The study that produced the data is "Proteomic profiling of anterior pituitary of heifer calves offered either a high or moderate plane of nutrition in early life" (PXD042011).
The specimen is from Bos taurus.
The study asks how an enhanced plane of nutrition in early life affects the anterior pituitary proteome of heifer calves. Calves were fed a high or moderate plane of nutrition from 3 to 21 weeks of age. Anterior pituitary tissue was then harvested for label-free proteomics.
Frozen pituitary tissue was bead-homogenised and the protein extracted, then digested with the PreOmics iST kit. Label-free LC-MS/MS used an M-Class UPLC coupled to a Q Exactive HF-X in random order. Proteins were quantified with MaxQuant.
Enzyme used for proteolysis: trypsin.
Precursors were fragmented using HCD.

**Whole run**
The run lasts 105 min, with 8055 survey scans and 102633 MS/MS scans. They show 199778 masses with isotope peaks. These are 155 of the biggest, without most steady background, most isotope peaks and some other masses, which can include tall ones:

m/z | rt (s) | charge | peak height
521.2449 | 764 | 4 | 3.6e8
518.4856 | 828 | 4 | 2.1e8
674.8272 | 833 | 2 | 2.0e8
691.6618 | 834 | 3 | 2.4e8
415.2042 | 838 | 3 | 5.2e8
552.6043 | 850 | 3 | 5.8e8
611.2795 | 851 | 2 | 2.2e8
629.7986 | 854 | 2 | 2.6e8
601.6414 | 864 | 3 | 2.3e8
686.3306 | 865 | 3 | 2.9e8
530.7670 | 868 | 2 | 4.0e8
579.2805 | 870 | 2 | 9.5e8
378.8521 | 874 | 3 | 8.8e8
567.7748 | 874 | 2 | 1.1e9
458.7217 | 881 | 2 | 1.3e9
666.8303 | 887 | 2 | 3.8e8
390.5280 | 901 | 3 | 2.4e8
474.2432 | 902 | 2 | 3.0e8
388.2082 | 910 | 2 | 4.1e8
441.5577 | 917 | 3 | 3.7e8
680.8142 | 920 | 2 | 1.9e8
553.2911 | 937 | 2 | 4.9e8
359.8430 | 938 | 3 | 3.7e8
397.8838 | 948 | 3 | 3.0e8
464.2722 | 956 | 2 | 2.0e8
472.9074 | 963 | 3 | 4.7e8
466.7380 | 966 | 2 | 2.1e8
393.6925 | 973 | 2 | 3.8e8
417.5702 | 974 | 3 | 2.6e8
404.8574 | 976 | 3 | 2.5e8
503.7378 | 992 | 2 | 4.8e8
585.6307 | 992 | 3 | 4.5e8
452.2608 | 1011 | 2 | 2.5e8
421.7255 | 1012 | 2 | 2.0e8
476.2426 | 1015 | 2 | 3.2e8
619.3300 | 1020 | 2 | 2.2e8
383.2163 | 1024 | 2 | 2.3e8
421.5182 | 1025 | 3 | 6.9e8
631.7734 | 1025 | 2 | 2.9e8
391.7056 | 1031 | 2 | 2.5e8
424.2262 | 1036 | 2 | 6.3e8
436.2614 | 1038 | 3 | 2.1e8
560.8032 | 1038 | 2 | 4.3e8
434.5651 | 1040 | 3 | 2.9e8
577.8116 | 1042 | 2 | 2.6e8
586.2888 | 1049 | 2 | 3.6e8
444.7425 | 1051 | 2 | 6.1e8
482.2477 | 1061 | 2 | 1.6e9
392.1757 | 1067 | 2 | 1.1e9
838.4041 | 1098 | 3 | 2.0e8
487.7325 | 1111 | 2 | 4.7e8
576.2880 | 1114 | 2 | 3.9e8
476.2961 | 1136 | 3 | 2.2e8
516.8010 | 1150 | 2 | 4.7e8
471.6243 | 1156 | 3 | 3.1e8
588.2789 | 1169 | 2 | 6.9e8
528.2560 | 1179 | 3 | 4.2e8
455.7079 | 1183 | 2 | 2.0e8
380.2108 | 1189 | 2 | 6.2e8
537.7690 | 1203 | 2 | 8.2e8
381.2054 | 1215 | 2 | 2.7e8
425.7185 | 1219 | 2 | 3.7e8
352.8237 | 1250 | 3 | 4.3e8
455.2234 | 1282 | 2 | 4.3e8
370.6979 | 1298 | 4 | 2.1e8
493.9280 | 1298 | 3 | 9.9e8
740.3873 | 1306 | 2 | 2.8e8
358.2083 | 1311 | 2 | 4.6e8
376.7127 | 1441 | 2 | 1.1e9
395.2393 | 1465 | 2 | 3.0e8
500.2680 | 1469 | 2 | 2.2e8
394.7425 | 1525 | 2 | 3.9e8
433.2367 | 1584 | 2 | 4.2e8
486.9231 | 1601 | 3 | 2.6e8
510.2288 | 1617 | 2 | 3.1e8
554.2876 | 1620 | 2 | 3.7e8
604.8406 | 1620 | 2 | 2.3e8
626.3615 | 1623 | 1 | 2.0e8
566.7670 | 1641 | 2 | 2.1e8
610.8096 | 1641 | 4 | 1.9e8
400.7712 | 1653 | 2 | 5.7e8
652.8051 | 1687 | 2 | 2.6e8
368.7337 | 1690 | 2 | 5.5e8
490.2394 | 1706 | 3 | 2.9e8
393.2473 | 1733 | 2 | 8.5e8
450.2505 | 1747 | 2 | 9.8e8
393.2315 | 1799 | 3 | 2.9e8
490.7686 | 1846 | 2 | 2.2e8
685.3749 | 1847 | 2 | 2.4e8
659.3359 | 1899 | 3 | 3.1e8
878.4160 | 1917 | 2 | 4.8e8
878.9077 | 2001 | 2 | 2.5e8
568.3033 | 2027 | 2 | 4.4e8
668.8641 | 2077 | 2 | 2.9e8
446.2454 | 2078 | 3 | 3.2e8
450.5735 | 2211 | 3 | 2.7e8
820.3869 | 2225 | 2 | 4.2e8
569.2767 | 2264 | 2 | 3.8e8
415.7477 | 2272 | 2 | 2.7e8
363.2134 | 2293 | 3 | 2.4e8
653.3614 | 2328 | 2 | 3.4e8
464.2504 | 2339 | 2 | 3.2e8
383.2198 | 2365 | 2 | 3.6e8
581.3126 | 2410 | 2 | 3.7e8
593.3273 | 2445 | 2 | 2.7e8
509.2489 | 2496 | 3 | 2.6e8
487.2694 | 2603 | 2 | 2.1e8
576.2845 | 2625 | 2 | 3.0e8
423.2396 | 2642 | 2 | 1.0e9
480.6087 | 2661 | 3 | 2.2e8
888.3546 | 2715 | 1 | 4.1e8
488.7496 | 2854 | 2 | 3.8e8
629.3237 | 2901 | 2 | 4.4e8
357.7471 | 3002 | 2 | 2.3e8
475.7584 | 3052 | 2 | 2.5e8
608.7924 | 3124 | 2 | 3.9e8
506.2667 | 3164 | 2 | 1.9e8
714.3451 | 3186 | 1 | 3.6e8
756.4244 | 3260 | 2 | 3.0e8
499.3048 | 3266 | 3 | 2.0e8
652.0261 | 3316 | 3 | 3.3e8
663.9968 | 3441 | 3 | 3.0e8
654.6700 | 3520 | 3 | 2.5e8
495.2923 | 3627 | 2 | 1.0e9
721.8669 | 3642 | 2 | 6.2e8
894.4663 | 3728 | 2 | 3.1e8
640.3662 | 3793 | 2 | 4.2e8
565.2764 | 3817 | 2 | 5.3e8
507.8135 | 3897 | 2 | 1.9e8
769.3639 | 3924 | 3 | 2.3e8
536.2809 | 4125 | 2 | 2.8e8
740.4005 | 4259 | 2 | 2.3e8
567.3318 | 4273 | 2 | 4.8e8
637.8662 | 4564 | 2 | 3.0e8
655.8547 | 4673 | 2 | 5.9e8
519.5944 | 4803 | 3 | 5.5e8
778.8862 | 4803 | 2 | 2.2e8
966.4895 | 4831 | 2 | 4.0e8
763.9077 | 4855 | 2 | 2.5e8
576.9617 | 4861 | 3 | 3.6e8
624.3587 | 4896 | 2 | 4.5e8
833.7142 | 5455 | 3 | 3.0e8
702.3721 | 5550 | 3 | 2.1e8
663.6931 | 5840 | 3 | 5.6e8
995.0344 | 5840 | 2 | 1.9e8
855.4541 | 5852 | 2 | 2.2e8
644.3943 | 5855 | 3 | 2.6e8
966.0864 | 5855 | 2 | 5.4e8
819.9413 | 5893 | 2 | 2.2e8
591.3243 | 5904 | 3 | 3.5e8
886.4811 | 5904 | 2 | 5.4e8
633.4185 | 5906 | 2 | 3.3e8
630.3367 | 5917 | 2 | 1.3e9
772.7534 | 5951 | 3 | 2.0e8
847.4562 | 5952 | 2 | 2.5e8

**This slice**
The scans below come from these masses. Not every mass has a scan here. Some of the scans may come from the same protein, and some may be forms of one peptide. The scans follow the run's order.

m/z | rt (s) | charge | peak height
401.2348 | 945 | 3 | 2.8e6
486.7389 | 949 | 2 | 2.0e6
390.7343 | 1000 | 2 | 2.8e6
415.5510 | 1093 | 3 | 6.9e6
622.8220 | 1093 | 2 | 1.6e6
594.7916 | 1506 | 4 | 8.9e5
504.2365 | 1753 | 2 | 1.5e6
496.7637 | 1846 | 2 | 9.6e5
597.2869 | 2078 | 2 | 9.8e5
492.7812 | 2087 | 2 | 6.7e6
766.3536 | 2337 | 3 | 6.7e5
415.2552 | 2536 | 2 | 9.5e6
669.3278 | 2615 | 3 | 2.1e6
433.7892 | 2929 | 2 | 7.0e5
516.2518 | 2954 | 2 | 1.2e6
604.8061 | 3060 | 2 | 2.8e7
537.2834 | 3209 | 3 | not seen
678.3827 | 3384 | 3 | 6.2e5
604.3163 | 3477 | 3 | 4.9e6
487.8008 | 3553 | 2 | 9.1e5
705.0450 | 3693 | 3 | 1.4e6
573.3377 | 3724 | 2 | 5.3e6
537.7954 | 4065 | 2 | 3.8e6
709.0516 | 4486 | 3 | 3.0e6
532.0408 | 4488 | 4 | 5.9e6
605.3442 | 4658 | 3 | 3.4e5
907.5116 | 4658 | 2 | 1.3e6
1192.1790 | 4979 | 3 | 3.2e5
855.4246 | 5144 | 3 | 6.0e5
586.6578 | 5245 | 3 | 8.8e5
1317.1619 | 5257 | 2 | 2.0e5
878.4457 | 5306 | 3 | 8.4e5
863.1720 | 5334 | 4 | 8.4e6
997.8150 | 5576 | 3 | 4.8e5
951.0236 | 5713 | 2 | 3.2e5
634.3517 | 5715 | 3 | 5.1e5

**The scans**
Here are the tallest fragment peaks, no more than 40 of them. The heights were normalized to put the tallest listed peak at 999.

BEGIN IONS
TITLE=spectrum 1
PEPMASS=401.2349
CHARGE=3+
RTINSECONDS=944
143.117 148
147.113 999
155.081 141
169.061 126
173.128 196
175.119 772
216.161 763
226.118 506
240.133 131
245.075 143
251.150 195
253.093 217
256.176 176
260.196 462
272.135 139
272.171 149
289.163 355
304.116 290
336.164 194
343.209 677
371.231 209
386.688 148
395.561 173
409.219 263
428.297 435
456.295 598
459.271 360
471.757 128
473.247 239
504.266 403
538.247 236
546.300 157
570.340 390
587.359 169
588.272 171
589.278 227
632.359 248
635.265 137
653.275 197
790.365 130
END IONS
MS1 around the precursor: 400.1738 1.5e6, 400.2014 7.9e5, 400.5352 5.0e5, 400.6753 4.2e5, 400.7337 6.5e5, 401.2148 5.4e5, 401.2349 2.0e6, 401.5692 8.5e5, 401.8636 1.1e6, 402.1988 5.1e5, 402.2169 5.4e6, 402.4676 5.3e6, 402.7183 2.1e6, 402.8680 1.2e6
Labelled peaks: {"y1": 147.113, "y2": 260.196, "y4": 504.266, "y5": 632.359, "b2": 256.176, "b3": 343.209, "b4": 456.295, "b5": 570.340, "b8^2": 471.757, "y3-H2O": 371.231, "a4": 428.297, "p-NH3^3": 395.561}
Leading candidate: RVSINKDELK
Confidence: confident, 99%
Not ruled out: n/a

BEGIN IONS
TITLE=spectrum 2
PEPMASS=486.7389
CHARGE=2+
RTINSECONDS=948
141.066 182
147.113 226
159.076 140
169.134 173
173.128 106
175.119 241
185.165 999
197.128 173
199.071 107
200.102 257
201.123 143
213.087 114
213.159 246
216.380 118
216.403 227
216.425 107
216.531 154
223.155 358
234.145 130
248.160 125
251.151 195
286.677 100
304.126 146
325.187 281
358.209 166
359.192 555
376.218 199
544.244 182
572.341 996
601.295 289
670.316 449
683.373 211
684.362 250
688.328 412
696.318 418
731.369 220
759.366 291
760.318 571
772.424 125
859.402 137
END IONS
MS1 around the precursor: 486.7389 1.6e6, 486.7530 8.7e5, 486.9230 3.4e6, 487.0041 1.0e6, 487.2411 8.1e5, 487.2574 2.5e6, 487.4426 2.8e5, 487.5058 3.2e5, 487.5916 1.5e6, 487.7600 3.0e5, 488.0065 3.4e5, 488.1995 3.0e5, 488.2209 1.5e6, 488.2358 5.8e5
Labelled peaks: {"y1": 147.113, "y2": 234.145, "y4": 544.244, "y6": 760.318, "b2": 213.159, "y6-CH4SO": 696.318, "a2": 185.165}
Leading candidate: LVSEYM(ox)SK
Confidence: confident, 99%
Not ruled out: n/a

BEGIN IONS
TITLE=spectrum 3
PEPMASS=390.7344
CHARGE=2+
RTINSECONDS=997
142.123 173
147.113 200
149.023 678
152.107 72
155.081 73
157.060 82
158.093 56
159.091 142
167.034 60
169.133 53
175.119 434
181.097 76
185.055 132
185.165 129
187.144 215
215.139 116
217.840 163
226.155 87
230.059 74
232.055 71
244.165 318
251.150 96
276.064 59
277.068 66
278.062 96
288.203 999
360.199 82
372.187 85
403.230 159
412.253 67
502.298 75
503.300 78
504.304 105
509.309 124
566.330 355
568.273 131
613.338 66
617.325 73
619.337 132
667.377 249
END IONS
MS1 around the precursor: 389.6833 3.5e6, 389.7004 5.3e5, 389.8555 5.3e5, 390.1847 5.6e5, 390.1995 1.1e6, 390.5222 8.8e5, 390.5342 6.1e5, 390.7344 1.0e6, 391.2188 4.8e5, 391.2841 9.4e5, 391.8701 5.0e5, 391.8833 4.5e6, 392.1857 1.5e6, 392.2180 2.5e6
Labelled peaks: {"y1": 147.113, "y2": 244.165, "y4": 412.253, "y5": 509.309, "y6": 566.330, "y7": 667.377, "b2": 215.139, "y2-H2O": 226.155, "a2": 187.144}
Leading candidate: LTGPPAPK
Confidence: confident, 99%
Not ruled out: n/a

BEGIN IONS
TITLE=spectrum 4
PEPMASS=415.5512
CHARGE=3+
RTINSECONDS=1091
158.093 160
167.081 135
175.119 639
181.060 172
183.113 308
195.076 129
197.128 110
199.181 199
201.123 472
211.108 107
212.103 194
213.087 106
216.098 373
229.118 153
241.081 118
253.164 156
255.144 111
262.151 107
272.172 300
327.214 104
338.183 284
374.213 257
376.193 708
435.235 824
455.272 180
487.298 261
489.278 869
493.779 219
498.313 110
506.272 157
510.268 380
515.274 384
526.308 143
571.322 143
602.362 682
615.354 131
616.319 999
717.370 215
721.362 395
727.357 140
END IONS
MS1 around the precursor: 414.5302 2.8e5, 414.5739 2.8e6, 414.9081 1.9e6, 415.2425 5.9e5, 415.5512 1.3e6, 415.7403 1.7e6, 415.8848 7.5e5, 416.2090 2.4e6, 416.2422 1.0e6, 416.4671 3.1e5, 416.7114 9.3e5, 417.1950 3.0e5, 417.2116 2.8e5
Labelled peaks: {"y1": 175.119, "y2": 338.183, "y3": 435.235, "y4": 506.272, "y6": 717.370, "y8^2": 493.779, "y1-NH3": 158.093, "b2-H2O": 241.081, "b4-H2O": 510.268, "b6-H2O": 721.362}
Leading candidate: EELRPNAPYR
Confidence: confident, 99%
Not ruled out: n/a
Another precursor seems to contribute: RGLQATQLAQR (3+, m/z 414.57): b3 327.214, y3 374.213, b4 455.272, y4 487.298, b5 526.308, y5 615.354

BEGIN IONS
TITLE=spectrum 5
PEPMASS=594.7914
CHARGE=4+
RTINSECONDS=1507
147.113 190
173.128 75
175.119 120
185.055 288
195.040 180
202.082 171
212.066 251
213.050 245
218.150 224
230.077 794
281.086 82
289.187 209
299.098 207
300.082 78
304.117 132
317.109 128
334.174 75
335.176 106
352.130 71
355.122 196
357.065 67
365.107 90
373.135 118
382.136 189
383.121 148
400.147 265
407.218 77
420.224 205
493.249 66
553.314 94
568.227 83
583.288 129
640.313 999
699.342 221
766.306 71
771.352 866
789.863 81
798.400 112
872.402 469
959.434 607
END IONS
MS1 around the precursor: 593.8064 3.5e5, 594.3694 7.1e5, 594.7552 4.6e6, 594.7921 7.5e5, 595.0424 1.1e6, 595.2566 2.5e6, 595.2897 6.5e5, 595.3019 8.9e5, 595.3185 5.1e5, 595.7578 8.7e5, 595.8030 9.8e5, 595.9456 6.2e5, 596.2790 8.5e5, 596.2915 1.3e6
Labelled peaks: {"y1": 175.119, "y4": 553.314, "y6^2": 407.218, "y14^2": 789.863, "b7": 699.342, "b8": 798.400}
Leading candidate: ERGLGGEVPGSHQGSDPYHQLR
Confidence: tentative, 60%
Not ruled out: n/a

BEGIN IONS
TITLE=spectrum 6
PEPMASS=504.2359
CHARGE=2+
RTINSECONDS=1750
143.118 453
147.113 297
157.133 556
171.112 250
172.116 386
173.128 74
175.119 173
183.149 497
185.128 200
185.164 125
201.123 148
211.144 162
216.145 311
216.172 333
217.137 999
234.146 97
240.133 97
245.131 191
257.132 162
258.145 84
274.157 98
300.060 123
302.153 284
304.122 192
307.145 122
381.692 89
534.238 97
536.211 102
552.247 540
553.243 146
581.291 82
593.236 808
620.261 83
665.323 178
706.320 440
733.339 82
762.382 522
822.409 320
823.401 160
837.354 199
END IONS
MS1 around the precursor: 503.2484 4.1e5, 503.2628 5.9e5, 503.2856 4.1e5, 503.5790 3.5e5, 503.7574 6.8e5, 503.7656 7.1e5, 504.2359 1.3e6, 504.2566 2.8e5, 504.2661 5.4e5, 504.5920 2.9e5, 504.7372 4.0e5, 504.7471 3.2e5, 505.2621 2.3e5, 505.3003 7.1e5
Labelled peaks: {"y1": 147.113, "y5": 536.211, "y6": 593.236, "y7": 706.320, "y8": 837.354, "b2": 171.112, "b3": 302.153, "a2": 143.118, "a3": 274.157}
Leading candidate: GLMLGGC(cam)GDK
Confidence: confident, 99%
Not ruled out: n/a

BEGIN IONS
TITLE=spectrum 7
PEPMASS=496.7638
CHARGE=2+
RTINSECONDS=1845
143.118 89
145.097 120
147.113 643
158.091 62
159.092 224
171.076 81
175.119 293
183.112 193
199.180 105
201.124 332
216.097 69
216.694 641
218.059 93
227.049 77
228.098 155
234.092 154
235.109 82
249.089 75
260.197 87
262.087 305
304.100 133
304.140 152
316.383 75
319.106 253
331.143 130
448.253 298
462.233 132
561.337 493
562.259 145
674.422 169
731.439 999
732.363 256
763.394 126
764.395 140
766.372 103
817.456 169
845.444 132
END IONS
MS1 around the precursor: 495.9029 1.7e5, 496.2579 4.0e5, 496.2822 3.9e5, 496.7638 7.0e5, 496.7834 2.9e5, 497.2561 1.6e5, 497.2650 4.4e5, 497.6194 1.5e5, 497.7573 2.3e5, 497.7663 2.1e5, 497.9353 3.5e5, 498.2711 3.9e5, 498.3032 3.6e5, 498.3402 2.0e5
Labelled peaks: {"y1": 175.119, "y4": 448.253, "y5": 561.337, "y6": 674.422, "y7": 731.439, "b2": 262.087, "b3": 319.106, "y1-NH3": 158.091, "a2": 234.092, "C(cam)GL internal": 331.143}
Leading candidate: TC(cam)GLISSVR
Confidence: confident, 99%
Not ruled out: n/a

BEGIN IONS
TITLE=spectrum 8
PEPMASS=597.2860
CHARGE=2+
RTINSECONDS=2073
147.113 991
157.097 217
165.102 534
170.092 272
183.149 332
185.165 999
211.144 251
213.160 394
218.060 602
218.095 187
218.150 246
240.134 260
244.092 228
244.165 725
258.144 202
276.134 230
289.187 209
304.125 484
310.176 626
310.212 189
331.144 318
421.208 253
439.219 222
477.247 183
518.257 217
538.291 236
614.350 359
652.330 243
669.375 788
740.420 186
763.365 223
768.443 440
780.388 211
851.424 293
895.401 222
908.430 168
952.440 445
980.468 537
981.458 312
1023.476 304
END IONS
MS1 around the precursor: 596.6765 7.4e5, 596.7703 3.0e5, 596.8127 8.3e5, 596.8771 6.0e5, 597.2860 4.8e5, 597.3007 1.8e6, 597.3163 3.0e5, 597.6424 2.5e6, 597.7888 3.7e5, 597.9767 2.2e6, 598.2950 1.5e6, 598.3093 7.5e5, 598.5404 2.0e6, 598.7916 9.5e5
Labelled peaks: {"y1": 147.113, "y4": 477.247, "y8": 908.430, "b2": 157.097, "a3": 258.144}
Leading candidate: GVETC(cam)GILC(cam)GK
Confidence: fairly confident, 90%
Not ruled out: n/a

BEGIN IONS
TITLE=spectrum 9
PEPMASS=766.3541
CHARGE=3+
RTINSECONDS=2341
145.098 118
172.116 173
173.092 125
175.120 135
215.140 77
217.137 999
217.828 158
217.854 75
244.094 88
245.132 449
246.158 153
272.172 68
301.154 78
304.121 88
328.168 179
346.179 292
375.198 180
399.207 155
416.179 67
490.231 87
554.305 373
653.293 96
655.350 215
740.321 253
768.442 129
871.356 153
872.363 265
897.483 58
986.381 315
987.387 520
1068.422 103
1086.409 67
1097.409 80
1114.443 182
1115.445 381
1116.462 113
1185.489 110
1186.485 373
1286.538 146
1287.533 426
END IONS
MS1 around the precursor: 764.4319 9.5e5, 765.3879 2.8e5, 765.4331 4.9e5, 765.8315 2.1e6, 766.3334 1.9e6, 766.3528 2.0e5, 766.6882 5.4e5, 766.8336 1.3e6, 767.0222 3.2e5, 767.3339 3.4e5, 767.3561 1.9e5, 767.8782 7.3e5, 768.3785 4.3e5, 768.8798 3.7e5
Labelled peaks: {"y1": 175.120, "y2": 272.172, "y5": 554.305, "y6": 655.350, "y7": 768.442, "y8": 897.483, "b10": 1086.409, "b12": 1286.538, "b16^2": 872.363, "b10-H2O": 1068.422}
Leading candidate: DAEVHC(cam)DSATISNELTPANPR
Confidence: fairly confident, 90%
Not ruled out: n/a
Another precursor seems to contribute: MLTAQDMSYDEAR (2+, m/z 765.83): b2 245.132, y2 246.158, b3 346.179, y3 375.198, y5 653.293, y6 740.321, y7 871.356, y9 1114.443, y10 1185.489

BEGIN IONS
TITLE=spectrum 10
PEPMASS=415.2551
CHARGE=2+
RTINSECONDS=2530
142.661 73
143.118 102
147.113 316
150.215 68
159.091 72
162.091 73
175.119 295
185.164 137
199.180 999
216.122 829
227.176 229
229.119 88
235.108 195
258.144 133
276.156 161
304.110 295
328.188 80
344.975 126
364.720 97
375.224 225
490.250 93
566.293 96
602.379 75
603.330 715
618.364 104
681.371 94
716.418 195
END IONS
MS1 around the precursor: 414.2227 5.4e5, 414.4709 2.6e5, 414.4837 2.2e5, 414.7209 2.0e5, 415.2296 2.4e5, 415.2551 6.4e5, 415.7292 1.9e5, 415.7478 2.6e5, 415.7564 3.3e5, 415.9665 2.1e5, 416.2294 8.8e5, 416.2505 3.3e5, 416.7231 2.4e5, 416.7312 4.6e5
Labelled peaks: {"y1": 147.113, "y2": 276.156, "y3": 375.224, "y4": 490.250, "y5": 603.330, "y6": 716.418, "b2": 227.176, "y2-H2O": 258.144, "a2": 199.180, "LD internal": 229.119, "LDV internal": 328.188}
Leading candidate: LILDVEK
Confidence: fairly confident, 95%
Not ruled out: n/a

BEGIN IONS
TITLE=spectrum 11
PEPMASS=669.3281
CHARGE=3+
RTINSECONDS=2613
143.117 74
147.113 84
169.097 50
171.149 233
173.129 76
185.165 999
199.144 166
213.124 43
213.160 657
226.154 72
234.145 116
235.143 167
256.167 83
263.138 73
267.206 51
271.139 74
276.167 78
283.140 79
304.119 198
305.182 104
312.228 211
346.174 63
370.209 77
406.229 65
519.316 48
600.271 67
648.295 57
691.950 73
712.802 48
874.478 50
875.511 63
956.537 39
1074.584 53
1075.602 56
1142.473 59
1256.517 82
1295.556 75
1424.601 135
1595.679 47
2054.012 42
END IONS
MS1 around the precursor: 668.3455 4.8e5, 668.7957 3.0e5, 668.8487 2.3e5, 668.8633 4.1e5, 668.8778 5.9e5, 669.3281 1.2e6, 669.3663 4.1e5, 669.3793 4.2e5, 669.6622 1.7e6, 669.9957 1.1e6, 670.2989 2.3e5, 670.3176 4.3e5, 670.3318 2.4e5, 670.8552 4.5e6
Labelled peaks: {"y1": 147.113, "y2": 234.145, "y3": 305.182, "y4": 406.229, "y5": 519.316, "y8": 1142.473, "y9": 1256.517, "y11": 1424.601, "y11^2": 712.802, "y13": 1595.679, "b2": 213.160, "b3": 312.228, "a2": 185.165, "PA internal": 169.097, "VV-CO internal": 171.149, "VV internal": 199.144, "VVG internal": 256.167, "VGN internal": 271.139, "NPA internal": 283.140, "VVGN internal": 370.209}
Leading candidate: VIVVGNPANTNC(gsh)LTASK
Confidence: fairly confident, 85%
Not ruled out: n/a

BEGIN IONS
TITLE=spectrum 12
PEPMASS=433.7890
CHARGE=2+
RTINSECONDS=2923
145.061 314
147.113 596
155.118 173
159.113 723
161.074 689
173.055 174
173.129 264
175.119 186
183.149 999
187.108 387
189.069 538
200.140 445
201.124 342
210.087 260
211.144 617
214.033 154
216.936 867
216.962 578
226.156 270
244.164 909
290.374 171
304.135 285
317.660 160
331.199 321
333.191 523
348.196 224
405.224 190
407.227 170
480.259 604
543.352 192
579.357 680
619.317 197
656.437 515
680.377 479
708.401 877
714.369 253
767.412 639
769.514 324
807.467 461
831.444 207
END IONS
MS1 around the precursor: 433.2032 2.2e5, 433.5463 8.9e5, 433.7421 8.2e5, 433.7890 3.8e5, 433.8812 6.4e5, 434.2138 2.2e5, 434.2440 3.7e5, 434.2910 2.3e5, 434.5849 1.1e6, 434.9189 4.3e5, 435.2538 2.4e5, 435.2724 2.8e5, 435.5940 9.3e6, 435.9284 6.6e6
Labelled peaks: {"y1": 147.113, "y2": 244.164, "y3": 331.199, "y5": 543.352, "y6": 656.437, "y7": 769.514, "b2": 211.144, "y2-H2O": 226.156, "a2": 183.149}
Leading candidate: PLILVSPK
Confidence: fairly confident, 85%
Not ruled out: PLVLSLPK [doubtful, 10%]

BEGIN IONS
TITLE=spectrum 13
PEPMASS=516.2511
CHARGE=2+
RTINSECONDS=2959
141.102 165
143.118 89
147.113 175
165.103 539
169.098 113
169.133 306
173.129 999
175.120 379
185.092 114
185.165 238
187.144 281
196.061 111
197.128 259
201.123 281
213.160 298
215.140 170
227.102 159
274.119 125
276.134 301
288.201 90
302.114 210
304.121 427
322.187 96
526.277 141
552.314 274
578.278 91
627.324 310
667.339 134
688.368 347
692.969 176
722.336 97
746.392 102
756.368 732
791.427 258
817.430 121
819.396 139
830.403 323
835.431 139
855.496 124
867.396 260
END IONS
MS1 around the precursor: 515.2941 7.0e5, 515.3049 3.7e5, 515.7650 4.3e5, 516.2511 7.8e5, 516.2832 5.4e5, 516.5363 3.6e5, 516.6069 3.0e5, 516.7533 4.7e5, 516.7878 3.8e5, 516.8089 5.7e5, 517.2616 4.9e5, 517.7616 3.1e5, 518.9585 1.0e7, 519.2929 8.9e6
Labelled peaks: {"y1": 175.120, "y2": 322.187, "y4": 526.277, "y5": 627.324, "y6": 756.368, "b2": 276.134, "y7-NH3": 867.396}
Leading candidate: FQETGFFR
Confidence: confident, 99%
Not ruled out: n/a

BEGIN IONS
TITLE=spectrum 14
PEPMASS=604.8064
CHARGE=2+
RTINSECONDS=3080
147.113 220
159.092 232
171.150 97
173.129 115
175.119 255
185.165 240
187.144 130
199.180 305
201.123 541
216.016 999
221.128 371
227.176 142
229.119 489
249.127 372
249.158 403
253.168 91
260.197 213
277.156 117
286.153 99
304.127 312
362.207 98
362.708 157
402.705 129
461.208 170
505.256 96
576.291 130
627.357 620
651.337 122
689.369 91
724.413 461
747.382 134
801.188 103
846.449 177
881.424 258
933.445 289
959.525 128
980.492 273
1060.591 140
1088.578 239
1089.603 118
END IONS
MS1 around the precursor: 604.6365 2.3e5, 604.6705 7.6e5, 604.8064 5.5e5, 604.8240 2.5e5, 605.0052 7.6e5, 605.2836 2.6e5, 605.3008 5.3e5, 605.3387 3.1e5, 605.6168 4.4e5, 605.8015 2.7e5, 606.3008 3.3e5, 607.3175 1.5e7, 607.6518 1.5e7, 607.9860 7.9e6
Labelled peaks: {"y1": 147.113, "y2": 260.197, "y5": 651.337, "y7": 881.424, "y8": 980.492, "b2": 229.119, "a2": 201.123}
Leading candidate: VEVTEFEDIK
Confidence: confident, 99%
Not ruled out: n/a

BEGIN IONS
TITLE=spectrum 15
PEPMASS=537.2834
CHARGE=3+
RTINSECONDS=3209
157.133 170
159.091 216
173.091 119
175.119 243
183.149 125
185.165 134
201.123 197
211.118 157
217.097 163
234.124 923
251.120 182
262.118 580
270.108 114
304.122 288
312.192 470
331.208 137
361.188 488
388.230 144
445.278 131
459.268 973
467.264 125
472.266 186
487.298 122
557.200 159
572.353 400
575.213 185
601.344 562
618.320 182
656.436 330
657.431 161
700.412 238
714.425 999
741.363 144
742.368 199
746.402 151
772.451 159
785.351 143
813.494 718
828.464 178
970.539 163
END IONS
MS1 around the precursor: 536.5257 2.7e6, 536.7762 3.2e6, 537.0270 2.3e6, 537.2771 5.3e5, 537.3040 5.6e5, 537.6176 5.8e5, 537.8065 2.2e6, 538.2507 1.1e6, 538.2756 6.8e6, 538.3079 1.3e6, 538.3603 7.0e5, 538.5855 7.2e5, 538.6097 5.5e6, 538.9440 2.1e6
Labelled peaks: {"y7": 746.402, "y2-NH3": 201.123, "imm(W)": 159.091}
Leading candidate: HQAVLWEIQDATAK
Confidence: tentative, 60%
Not ruled out: n/a
Another precursor seems to contribute: NFVINVVNR (2+, m/z 537.81): y1 175.119, b2 262.118, b3 361.188, y3 388.230, y4 487.298, y5 601.344, y6 714.425, y7 813.494

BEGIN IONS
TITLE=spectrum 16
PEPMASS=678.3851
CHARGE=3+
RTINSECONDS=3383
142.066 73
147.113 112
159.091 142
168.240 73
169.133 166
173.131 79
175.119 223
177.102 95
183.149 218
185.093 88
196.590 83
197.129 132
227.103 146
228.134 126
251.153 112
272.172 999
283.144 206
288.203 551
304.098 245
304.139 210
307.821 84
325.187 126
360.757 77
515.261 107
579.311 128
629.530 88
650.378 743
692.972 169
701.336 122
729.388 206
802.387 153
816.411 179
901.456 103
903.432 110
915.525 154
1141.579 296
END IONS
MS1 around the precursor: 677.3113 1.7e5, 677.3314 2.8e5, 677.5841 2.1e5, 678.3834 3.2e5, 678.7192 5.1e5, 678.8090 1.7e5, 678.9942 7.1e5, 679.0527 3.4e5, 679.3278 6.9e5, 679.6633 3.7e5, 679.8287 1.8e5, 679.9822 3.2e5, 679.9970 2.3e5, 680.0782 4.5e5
Labelled peaks: {"y1": 175.119, "y2": 288.203, "y6": 729.388, "y7": 816.411, "y10": 1141.579, "b2": 197.129, "a2": 169.133, "PLN internal": 325.187}
Leading candidate: VPLNVQLKPEVSPTQDIR
Confidence: fairly confident, 90%
Not ruled out: n/a

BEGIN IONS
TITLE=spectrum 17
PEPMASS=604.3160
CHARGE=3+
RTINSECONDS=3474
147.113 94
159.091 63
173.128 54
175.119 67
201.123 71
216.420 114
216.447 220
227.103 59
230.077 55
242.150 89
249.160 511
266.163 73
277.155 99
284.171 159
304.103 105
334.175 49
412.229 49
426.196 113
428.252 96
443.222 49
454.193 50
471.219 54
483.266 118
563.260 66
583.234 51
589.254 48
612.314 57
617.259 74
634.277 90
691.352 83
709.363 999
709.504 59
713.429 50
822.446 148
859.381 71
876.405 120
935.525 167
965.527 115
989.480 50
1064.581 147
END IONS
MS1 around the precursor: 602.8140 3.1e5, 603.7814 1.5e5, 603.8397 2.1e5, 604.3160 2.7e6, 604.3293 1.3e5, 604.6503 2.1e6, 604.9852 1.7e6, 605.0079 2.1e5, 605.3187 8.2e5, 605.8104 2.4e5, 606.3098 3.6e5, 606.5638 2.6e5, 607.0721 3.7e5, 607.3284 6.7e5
Labelled peaks: {"y1": 147.113, "y2": 284.171, "y3": 412.229, "y4": 483.266, "y5": 612.314, "y6": 709.363, "y7": 822.446, "y8": 935.525, "y9": 1064.581, "b2": 277.155, "b3": 334.175, "b6": 634.277, "b8": 876.405, "b9": 989.480, "y2-H2O": 266.163, "y6-H2O": 691.352, "b6-NH3": 617.259, "b8-NH3": 859.381, "a2": 249.160, "PE internal": 227.103, "DN internal": 230.077, "PEAQ internal": 426.196, "PEAQH internal": 563.260}
Leading candidate: IYGADNIELLPEAQHK
Confidence: confident, 99%
Not ruled out: n/a

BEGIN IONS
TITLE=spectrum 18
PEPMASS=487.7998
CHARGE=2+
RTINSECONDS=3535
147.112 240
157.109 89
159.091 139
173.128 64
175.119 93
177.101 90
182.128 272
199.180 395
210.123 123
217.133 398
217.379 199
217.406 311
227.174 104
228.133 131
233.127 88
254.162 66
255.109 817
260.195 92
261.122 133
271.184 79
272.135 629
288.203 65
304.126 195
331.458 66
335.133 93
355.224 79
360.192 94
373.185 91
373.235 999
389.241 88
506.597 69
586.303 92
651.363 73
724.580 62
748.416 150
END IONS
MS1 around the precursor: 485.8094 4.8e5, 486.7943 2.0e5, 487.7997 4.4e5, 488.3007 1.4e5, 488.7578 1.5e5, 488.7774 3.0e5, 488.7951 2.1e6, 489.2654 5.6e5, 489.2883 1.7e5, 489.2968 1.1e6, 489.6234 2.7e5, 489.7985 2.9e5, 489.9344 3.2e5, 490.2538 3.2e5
Labelled peaks: {"y1": 147.112, "y3": 389.241, "y5": 651.363, "y6": 748.416, "b2": 227.174, "a2": 199.180}
Leading candidate: LLPYVLEK
Confidence: tentative, 50%
Not ruled out: n/a

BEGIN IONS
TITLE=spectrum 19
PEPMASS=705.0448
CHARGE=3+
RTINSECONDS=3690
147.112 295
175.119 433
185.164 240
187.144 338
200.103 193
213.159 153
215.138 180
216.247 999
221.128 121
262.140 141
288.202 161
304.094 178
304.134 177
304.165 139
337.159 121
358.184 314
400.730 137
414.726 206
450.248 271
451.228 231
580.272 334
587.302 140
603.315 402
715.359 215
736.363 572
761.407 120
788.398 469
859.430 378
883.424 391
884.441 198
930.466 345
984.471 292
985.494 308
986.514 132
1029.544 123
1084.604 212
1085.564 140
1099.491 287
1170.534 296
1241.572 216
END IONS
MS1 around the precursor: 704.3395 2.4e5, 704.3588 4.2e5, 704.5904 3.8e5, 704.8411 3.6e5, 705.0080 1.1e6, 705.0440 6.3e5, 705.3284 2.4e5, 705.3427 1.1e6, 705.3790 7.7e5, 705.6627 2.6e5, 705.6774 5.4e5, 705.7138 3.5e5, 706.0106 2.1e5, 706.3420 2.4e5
Labelled peaks: {"y1": 147.112, "y5": 603.315, "y7": 788.398, "y8": 859.430, "y9": 930.466, "y10": 1029.544, "b5": 587.302, "b10": 1084.604, "AAG internal": 200.103}
Leading candidate: EEISKGDILVVAAGQPEMVK
Confidence: fairly confident, 90%
Not ruled out: n/a

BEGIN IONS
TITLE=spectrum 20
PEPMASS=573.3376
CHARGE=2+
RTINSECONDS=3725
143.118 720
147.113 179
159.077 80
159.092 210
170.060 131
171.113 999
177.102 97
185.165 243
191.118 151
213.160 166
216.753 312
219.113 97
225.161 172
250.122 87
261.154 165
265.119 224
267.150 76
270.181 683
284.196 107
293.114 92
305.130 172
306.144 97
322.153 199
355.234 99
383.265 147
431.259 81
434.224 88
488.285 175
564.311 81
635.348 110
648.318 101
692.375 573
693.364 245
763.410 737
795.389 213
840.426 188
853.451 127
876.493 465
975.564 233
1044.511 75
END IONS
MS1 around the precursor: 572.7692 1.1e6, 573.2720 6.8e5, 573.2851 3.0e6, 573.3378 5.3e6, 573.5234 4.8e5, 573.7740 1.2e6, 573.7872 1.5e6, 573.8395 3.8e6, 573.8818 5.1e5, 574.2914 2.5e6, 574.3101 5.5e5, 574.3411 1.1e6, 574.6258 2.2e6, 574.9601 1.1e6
Labelled peaks: {"y1": 147.113, "y2": 261.154, "y4": 431.259, "y5": 488.285, "y6": 635.348, "y7": 692.375, "y8": 763.410, "y9": 876.493, "y10": 975.564, "b2": 171.113, "b3": 270.181, "b4": 383.265, "a2": 143.118, "VL-CO internal": 185.165, "VL internal": 213.160, "VLA internal": 284.196}
Leading candidate: AVVLAGFGGLNK
Confidence: confident, 99%
Not ruled out: n/a

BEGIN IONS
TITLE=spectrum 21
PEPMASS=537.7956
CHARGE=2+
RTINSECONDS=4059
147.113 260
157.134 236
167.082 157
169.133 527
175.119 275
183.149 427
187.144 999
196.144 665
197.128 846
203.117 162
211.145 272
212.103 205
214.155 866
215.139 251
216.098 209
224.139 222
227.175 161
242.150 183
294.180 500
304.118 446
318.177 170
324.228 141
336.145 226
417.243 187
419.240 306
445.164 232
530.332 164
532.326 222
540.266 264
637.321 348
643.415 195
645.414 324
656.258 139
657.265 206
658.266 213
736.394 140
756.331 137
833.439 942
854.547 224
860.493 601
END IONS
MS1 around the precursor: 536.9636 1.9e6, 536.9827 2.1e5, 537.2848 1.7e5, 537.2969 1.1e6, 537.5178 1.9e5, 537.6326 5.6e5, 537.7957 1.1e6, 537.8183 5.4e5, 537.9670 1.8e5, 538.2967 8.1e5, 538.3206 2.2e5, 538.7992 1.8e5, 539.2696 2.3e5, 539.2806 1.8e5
Labelled peaks: {"y1": 147.113, "y2": 294.180, "y5": 637.321, "y6": 736.394, "y7": 833.439, "b2": 242.150, "b2-H2O": 224.139, "a2": 214.155, "PVLDD internal": 540.266}
Leading candidate: QLPVLDDFK
Confidence: confident, 99%
Not ruled out: n/a

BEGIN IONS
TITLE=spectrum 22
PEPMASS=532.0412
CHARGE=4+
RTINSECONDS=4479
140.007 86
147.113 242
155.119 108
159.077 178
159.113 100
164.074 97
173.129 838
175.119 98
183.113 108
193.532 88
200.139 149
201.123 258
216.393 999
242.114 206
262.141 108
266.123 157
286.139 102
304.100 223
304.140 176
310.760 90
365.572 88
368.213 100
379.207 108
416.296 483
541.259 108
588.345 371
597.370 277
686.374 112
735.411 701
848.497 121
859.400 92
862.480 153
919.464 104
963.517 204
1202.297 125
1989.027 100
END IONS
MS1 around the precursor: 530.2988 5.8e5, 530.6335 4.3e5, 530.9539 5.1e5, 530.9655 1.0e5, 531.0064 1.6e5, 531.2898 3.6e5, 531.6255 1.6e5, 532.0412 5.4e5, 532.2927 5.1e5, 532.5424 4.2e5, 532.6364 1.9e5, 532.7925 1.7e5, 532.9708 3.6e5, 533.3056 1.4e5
Labelled peaks: {"y1": 147.113, "y3": 416.296, "y5": 588.345, "y6": 735.411, "y6^2": 368.213, "y7": 848.497, "y8": 963.517, "b2": 159.077, "y3-NH3^2": 200.139, "y13-NH3^2": 686.374, "b3-H2O": 242.114, "GAH internal": 266.123, "GLD internal": 286.139, "GAHL internal": 379.207, "PASGLD internal": 541.259}
Leading candidate: ASTVGAHLPASGLDIFGDLRK
Confidence: fairly confident, 90%
Not ruled out: n/a

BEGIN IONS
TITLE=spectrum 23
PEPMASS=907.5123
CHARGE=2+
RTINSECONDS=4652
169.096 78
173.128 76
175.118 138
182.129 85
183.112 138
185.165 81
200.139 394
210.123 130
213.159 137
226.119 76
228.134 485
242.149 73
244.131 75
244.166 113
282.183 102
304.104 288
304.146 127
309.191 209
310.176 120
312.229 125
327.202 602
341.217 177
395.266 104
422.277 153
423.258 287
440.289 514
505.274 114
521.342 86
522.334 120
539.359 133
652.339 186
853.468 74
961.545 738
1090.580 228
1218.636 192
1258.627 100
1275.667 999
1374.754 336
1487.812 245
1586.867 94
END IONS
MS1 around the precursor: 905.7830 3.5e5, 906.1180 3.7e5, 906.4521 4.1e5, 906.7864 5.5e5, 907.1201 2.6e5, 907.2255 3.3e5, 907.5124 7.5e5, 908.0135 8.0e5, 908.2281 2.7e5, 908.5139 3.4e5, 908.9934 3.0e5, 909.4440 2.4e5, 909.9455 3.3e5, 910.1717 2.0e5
Labelled peaks: {"y1": 175.118, "y5": 505.274, "y6": 652.339, "y9": 961.545, "y10": 1090.580, "y11": 1218.636, "y12": 1275.667, "y13": 1374.754, "y14": 1487.812, "y15": 1586.867, "b2": 228.134, "b3": 327.202, "b4": 440.289, "b5": 539.359, "b8": 853.468, "y12-NH3": 1258.627, "b2-H2O": 210.123, "b3-H2O": 309.191, "b3-NH3": 310.176, "b4-H2O": 422.277, "b4-NH3": 423.258, "b5-H2O": 521.342, "b5-NH3": 522.334, "a2": 200.139, "VL-CO internal": 185.165, "VL internal": 213.159, "GSV-H2O internal": 226.119, "GSV internal": 244.131, "VVL internal": 312.229}
Leading candidate: QVVLVGQEPVLFSGSVR
Confidence: confident, 99%
Not ruled out: n/a

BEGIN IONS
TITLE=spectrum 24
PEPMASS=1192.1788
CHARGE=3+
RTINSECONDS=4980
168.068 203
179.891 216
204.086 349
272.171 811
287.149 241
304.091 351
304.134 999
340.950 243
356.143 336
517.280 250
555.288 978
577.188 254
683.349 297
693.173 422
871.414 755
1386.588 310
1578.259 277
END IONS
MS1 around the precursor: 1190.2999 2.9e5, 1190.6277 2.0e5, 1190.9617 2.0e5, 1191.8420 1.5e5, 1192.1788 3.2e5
Labelled peaks: {"y2": 272.171, "y5": 555.288, "y6": 683.349, "y8": 871.414, "y13": 1386.588, "PEE internal": 356.143}
Leading candidate: AWPEEWGGPGEQAEELAGYEAEDEAGMQGPEPR at M+2
Confidence: tentative, 60%
Not ruled out: n/a

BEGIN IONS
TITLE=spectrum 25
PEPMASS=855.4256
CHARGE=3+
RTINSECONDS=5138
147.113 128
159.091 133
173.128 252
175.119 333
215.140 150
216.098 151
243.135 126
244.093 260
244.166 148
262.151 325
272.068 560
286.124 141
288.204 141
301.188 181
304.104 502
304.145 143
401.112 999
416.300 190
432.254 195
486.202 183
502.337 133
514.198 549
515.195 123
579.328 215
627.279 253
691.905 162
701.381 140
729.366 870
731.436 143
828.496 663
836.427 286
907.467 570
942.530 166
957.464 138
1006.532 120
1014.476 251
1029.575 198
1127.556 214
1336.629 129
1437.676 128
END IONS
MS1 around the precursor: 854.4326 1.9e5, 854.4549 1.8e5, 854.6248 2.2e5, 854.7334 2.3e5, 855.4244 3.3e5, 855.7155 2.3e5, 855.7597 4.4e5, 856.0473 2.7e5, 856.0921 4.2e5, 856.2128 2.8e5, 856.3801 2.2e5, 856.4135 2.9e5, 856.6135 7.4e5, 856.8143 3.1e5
Labelled peaks: {"y1": 175.119, "y2": 262.151, "y4": 432.254, "y5": 579.328, "y7": 836.427, "y8": 907.467, "y9": 1006.532, "y12": 1336.629, "y13": 1437.676, "b6": 729.366, "b8": 957.464, "b9": 1014.476, "b10": 1127.556, "a6": 701.381, "PMG internal": 286.124}
Leading candidate: ARDC(cam)LIPMGITSENVAEQFGISR
Confidence: confident, 99%
Not ruled out: n/a

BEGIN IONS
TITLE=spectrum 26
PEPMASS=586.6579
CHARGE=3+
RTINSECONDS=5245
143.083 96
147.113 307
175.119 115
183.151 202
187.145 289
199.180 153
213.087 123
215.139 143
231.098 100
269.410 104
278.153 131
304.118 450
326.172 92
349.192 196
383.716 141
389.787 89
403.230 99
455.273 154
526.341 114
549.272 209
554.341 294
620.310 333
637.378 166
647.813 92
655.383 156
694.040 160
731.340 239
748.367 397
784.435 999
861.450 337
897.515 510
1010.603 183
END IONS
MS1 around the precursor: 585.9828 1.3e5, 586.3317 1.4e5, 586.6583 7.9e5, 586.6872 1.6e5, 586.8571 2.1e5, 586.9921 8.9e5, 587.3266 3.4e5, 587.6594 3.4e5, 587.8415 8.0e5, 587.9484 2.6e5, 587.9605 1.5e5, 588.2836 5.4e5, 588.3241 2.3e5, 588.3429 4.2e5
Labelled peaks: {"y1": 147.113, "y2": 278.153, "y3": 349.192, "y5": 549.272, "y6": 620.310, "y7": 748.367, "y8": 861.450, "b5": 455.273, "b6": 554.341, "b7": 655.383, "b8": 784.435, "b9": 897.515, "b10": 1010.603, "y7-NH3": 731.340, "b7-H2O": 637.378, "b8-H2O^2": 383.716, "AA internal": 143.083, "TE-H2O internal": 213.087, "TE internal": 231.098}
Leading candidate: RVAGAVTELIQAAEAMK
Confidence: confident, 99%
Not ruled out: n/a

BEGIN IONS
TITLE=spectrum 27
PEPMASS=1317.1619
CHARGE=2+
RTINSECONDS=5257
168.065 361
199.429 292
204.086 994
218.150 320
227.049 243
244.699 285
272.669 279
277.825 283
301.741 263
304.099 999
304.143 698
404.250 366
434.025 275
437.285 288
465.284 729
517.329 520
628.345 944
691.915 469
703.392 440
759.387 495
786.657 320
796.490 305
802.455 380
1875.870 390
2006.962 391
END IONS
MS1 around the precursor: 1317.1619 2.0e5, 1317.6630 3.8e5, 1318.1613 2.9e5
Labelled peaks: {"y2": 218.150, "y4": 404.250, "y5": 517.329, "y7": 703.392, "y8": 802.455, "b4": 465.284, "b5": 628.345, "b6": 759.387, "a4": 437.285}
Leading candidate: TILHYMGTSTFSEYTVVADISVAK
Confidence: fairly confident, 90%
Not ruled out: n/a

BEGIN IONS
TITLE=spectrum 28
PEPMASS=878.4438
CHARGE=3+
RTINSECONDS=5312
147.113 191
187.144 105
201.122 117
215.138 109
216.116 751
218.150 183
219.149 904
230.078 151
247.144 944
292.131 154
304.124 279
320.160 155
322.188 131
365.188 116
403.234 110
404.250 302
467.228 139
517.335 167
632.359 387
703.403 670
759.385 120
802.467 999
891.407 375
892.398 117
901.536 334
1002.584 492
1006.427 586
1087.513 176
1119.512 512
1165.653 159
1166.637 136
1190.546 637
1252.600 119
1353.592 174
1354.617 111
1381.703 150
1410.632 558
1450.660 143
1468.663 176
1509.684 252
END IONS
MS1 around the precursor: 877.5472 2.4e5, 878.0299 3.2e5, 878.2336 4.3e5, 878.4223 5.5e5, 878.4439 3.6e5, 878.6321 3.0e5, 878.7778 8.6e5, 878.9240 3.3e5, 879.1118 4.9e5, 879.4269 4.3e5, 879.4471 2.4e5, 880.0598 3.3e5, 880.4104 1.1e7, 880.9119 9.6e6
The same neutral mass as scan 27, at another charge. Recurring here: that scan's b6, y2, y4, y5, y7 and y8.
Labelled peaks: {"y1": 147.113, "y2": 218.150, "y4": 404.250, "y5": 517.335, "y6": 632.359, "y7": 703.403, "y8": 802.467, "y9": 901.536, "y10": 1002.584, "y11": 1165.653, "y13": 1381.703, "b2": 215.138, "b6": 759.385, "b11": 1252.600, "b13": 1468.663, "y2-NH3": 201.122, "b10-H2O": 1087.513, "b13-H2O": 1450.660, "a2": 187.144}
Leading candidate: TILHYMGTSTFSEYTVVADISVAK
Confidence: confident, 99%
Not ruled out: n/a
Another precursor seems to contribute: FVVGYALDYNEYFR (2+, m/z 878.42): b2 247.144, y2 322.188, b4 403.234, y7 1006.427, y8 1119.512, y9 1190.546, y11 1410.632

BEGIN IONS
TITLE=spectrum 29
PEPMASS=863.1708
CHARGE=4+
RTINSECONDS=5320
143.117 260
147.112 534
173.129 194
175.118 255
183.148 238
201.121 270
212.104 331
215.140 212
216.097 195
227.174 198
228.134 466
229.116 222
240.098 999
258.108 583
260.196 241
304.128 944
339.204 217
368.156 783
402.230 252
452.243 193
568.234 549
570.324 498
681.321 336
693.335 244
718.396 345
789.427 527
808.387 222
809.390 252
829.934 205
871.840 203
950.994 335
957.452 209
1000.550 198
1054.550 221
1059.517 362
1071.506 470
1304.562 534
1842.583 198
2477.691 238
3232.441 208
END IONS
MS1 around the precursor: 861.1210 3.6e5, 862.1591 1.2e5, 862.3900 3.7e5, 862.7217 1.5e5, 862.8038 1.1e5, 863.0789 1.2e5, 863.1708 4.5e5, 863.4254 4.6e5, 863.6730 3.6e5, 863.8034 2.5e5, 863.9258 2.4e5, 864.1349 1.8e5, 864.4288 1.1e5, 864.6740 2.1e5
Labelled peaks: {"y1": 147.112, "y2": 260.196, "y6": 718.396, "y7": 789.427, "b2": 258.108, "b2-H2O": 240.098, "b3-H2O": 368.156, "b5-H2O": 568.234, "b6-H2O": 681.321, "b11-H2O": 1304.562, "ID-CO internal": 201.121, "IL internal": 227.174, "VQ internal": 228.134, "ID internal": 229.116}
Leading candidate: EQQEAIEHIDEVQNEIDRLNEQASEEILK
Confidence: tentative, 60%
Not ruled out: n/a

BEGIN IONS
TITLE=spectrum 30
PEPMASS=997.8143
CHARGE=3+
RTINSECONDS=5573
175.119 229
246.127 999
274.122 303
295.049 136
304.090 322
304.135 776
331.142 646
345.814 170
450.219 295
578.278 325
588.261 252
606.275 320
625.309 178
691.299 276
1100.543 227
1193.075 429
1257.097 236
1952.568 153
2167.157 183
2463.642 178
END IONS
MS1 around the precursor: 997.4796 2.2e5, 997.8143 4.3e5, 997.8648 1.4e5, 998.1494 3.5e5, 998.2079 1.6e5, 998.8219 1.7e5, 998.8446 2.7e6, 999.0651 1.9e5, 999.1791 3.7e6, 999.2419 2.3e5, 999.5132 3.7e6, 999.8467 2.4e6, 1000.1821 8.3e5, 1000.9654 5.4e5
Labelled peaks: {"y1": 175.119, "y22^2": 1193.075, "y24^2": 1257.097, "b2": 274.122, "b3": 331.142, "b6": 606.275, "y20-NH3^2": 1100.543, "b6-H2O": 588.261, "a2": 246.127, "a6": 578.278}
Leading candidate: C(cam)LGFGAPAGPDAGREVFGTAYC(cam)TALYLR at M+1
Confidence: tentative, 60%
Not ruled out: n/a

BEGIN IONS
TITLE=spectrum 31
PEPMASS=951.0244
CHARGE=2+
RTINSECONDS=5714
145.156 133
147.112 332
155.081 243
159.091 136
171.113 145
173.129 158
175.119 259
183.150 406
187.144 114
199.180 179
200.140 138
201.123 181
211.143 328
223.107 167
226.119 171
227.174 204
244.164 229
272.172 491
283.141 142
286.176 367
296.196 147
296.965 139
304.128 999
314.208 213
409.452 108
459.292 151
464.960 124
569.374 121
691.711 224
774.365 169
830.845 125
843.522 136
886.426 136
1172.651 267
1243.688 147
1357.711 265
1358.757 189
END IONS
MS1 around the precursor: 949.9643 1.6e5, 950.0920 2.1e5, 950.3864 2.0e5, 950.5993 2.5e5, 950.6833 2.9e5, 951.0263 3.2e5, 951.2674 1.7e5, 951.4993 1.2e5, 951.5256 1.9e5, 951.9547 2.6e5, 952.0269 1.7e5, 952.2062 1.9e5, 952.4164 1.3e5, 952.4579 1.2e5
Labelled peaks: {"y1": 147.112, "y4": 459.292, "y8": 843.522, "y11": 1172.651, "y12": 1243.688, "y13": 1357.711, "b2": 227.174, "b3": 314.208, "b3-H2O": 296.196, "a2": 199.180}
Leading candidate: ILSMVNADDVSAIILAQK
Confidence: fairly confident, 90%
Not ruled out: n/a

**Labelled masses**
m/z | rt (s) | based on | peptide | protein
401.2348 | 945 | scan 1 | RVSINKDELK | NELFCD
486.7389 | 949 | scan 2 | LVSEYM(ox)SK | ADH5
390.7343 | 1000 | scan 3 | LTGPPAPK | PGP
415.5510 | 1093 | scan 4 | EELRPNAPYR | ABAT
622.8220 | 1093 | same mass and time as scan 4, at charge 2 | EELRPNAPYR | ABAT
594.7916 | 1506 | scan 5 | ERGLGGEVPGSHQGSDPYHQLR (uncertain) | TMEM205, if the peptide is right
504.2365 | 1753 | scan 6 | GLMLGGC(cam)GDK | ABAT
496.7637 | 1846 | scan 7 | TC(cam)GLISSVR | GMDS
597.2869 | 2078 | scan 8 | GVETC(cam)GILC(cam)GK | STAMBP
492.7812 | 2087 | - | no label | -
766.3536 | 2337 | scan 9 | DAEVHC(cam)DSATISNELTPANPR | FAM114A1
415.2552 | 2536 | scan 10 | LILDVEK | VAT1L
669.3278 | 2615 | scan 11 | VIVVGNPANTNC(gsh)LTASK | MDH1
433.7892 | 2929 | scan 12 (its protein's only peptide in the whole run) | PLILVSPK | DHTKD1 (rests on one peptide)
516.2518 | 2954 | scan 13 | FQETGFFR | STAMBP
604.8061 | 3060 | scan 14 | VEVTEFEDIK | SET
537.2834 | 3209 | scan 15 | HQAVLWEIQDATAK (uncertain) | TAP2, if the peptide is right
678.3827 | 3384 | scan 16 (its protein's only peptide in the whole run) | VPLNVQLKPEVSPTQDIR | RBCK1 (rests on one peptide)
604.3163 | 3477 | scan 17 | IYGADNIELLPEAQHK | MTHFD1
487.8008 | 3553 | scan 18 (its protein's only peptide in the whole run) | LLPYVLEK (only a guess) | INHBB, if the peptide is right (rests on one peptide)
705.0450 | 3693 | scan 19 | EEISKGDILVVAAGQPEMVK | MTHFD1
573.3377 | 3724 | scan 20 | AVVLAGFGGLNK | VAT1L
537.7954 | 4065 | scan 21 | QLPVLDDFK | SERPIND1
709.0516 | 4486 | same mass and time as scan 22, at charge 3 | ASTVGAHLPASGLDIFGDLRK | SEC11C
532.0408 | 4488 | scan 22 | ASTVGAHLPASGLDIFGDLRK | SEC11C
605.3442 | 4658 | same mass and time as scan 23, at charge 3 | QVVLVGQEPVLFSGSVR | TAP2
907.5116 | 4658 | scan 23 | QVVLVGQEPVLFSGSVR | TAP2
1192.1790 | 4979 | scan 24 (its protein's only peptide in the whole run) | AWPEEWGGPGEQAEELAGYEAEDEAGMQGPEPR at M+2 (uncertain) | JPH4, if the peptide is right (rests on one peptide)
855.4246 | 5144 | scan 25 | ARDC(cam)LIPMGITSENVAEQFGISR | ACAA1
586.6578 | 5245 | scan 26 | RVAGAVTELIQAAEAMK | TLN2
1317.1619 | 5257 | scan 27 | TILHYMGTSTFSEYTVVADISVAK | ADH5
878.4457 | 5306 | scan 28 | TILHYMGTSTFSEYTVVADISVAK | ADH5
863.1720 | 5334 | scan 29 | EQQEAIEHIDEVQNEIDRLNEQASEEILK (uncertain) | SET, if the peptide is right
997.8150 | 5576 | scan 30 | C(cam)LGFGAPAGPDAGREVFGTAYC(cam)TALYLR at M+1 (uncertain) | PGP, if the peptide is right
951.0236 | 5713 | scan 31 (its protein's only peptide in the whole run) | ILSMVNADDVSAIILAQK | KXD1 (rests on one peptide)
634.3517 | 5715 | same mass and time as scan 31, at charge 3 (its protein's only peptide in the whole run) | ILSMVNADDVSAIILAQK | KXD1 (rests on one peptide)

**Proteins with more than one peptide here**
- Scans 2, 27 and 28: 2 peptides of Alcohol dehydrogenase class-3 (ADH5, Q3ZC42). These scans cover residues 136-159 and 331-338 of its 374 residues.
- Scans 4 and 6: 2 peptides of 4-aminobutyrate aminotransferase, mitochondrial (ABAT, F1MFB7). These scans cover residues 379-388 and 472-481 of its 511 residues.
- Scans 8 and 13: 2 peptides of STAM-binding protein (STAMBP, F6PXF3). These scans cover residues 299-309 and 392-399 of its 445 residues.
- Scans 10 and 20: 2 peptides of Vesicle amine transport 1 like (VAT1L, F6RA71). These scans cover residues 145-156 and 477-483 of its 520 residues.
- Scans 17 and 19: 2 peptides of C-1-tetrahydrofolate synthase, cytoplasmic (MTHFD1, A4FUD0). These scans cover residues 204-223 and 833-848 of its 935 residues.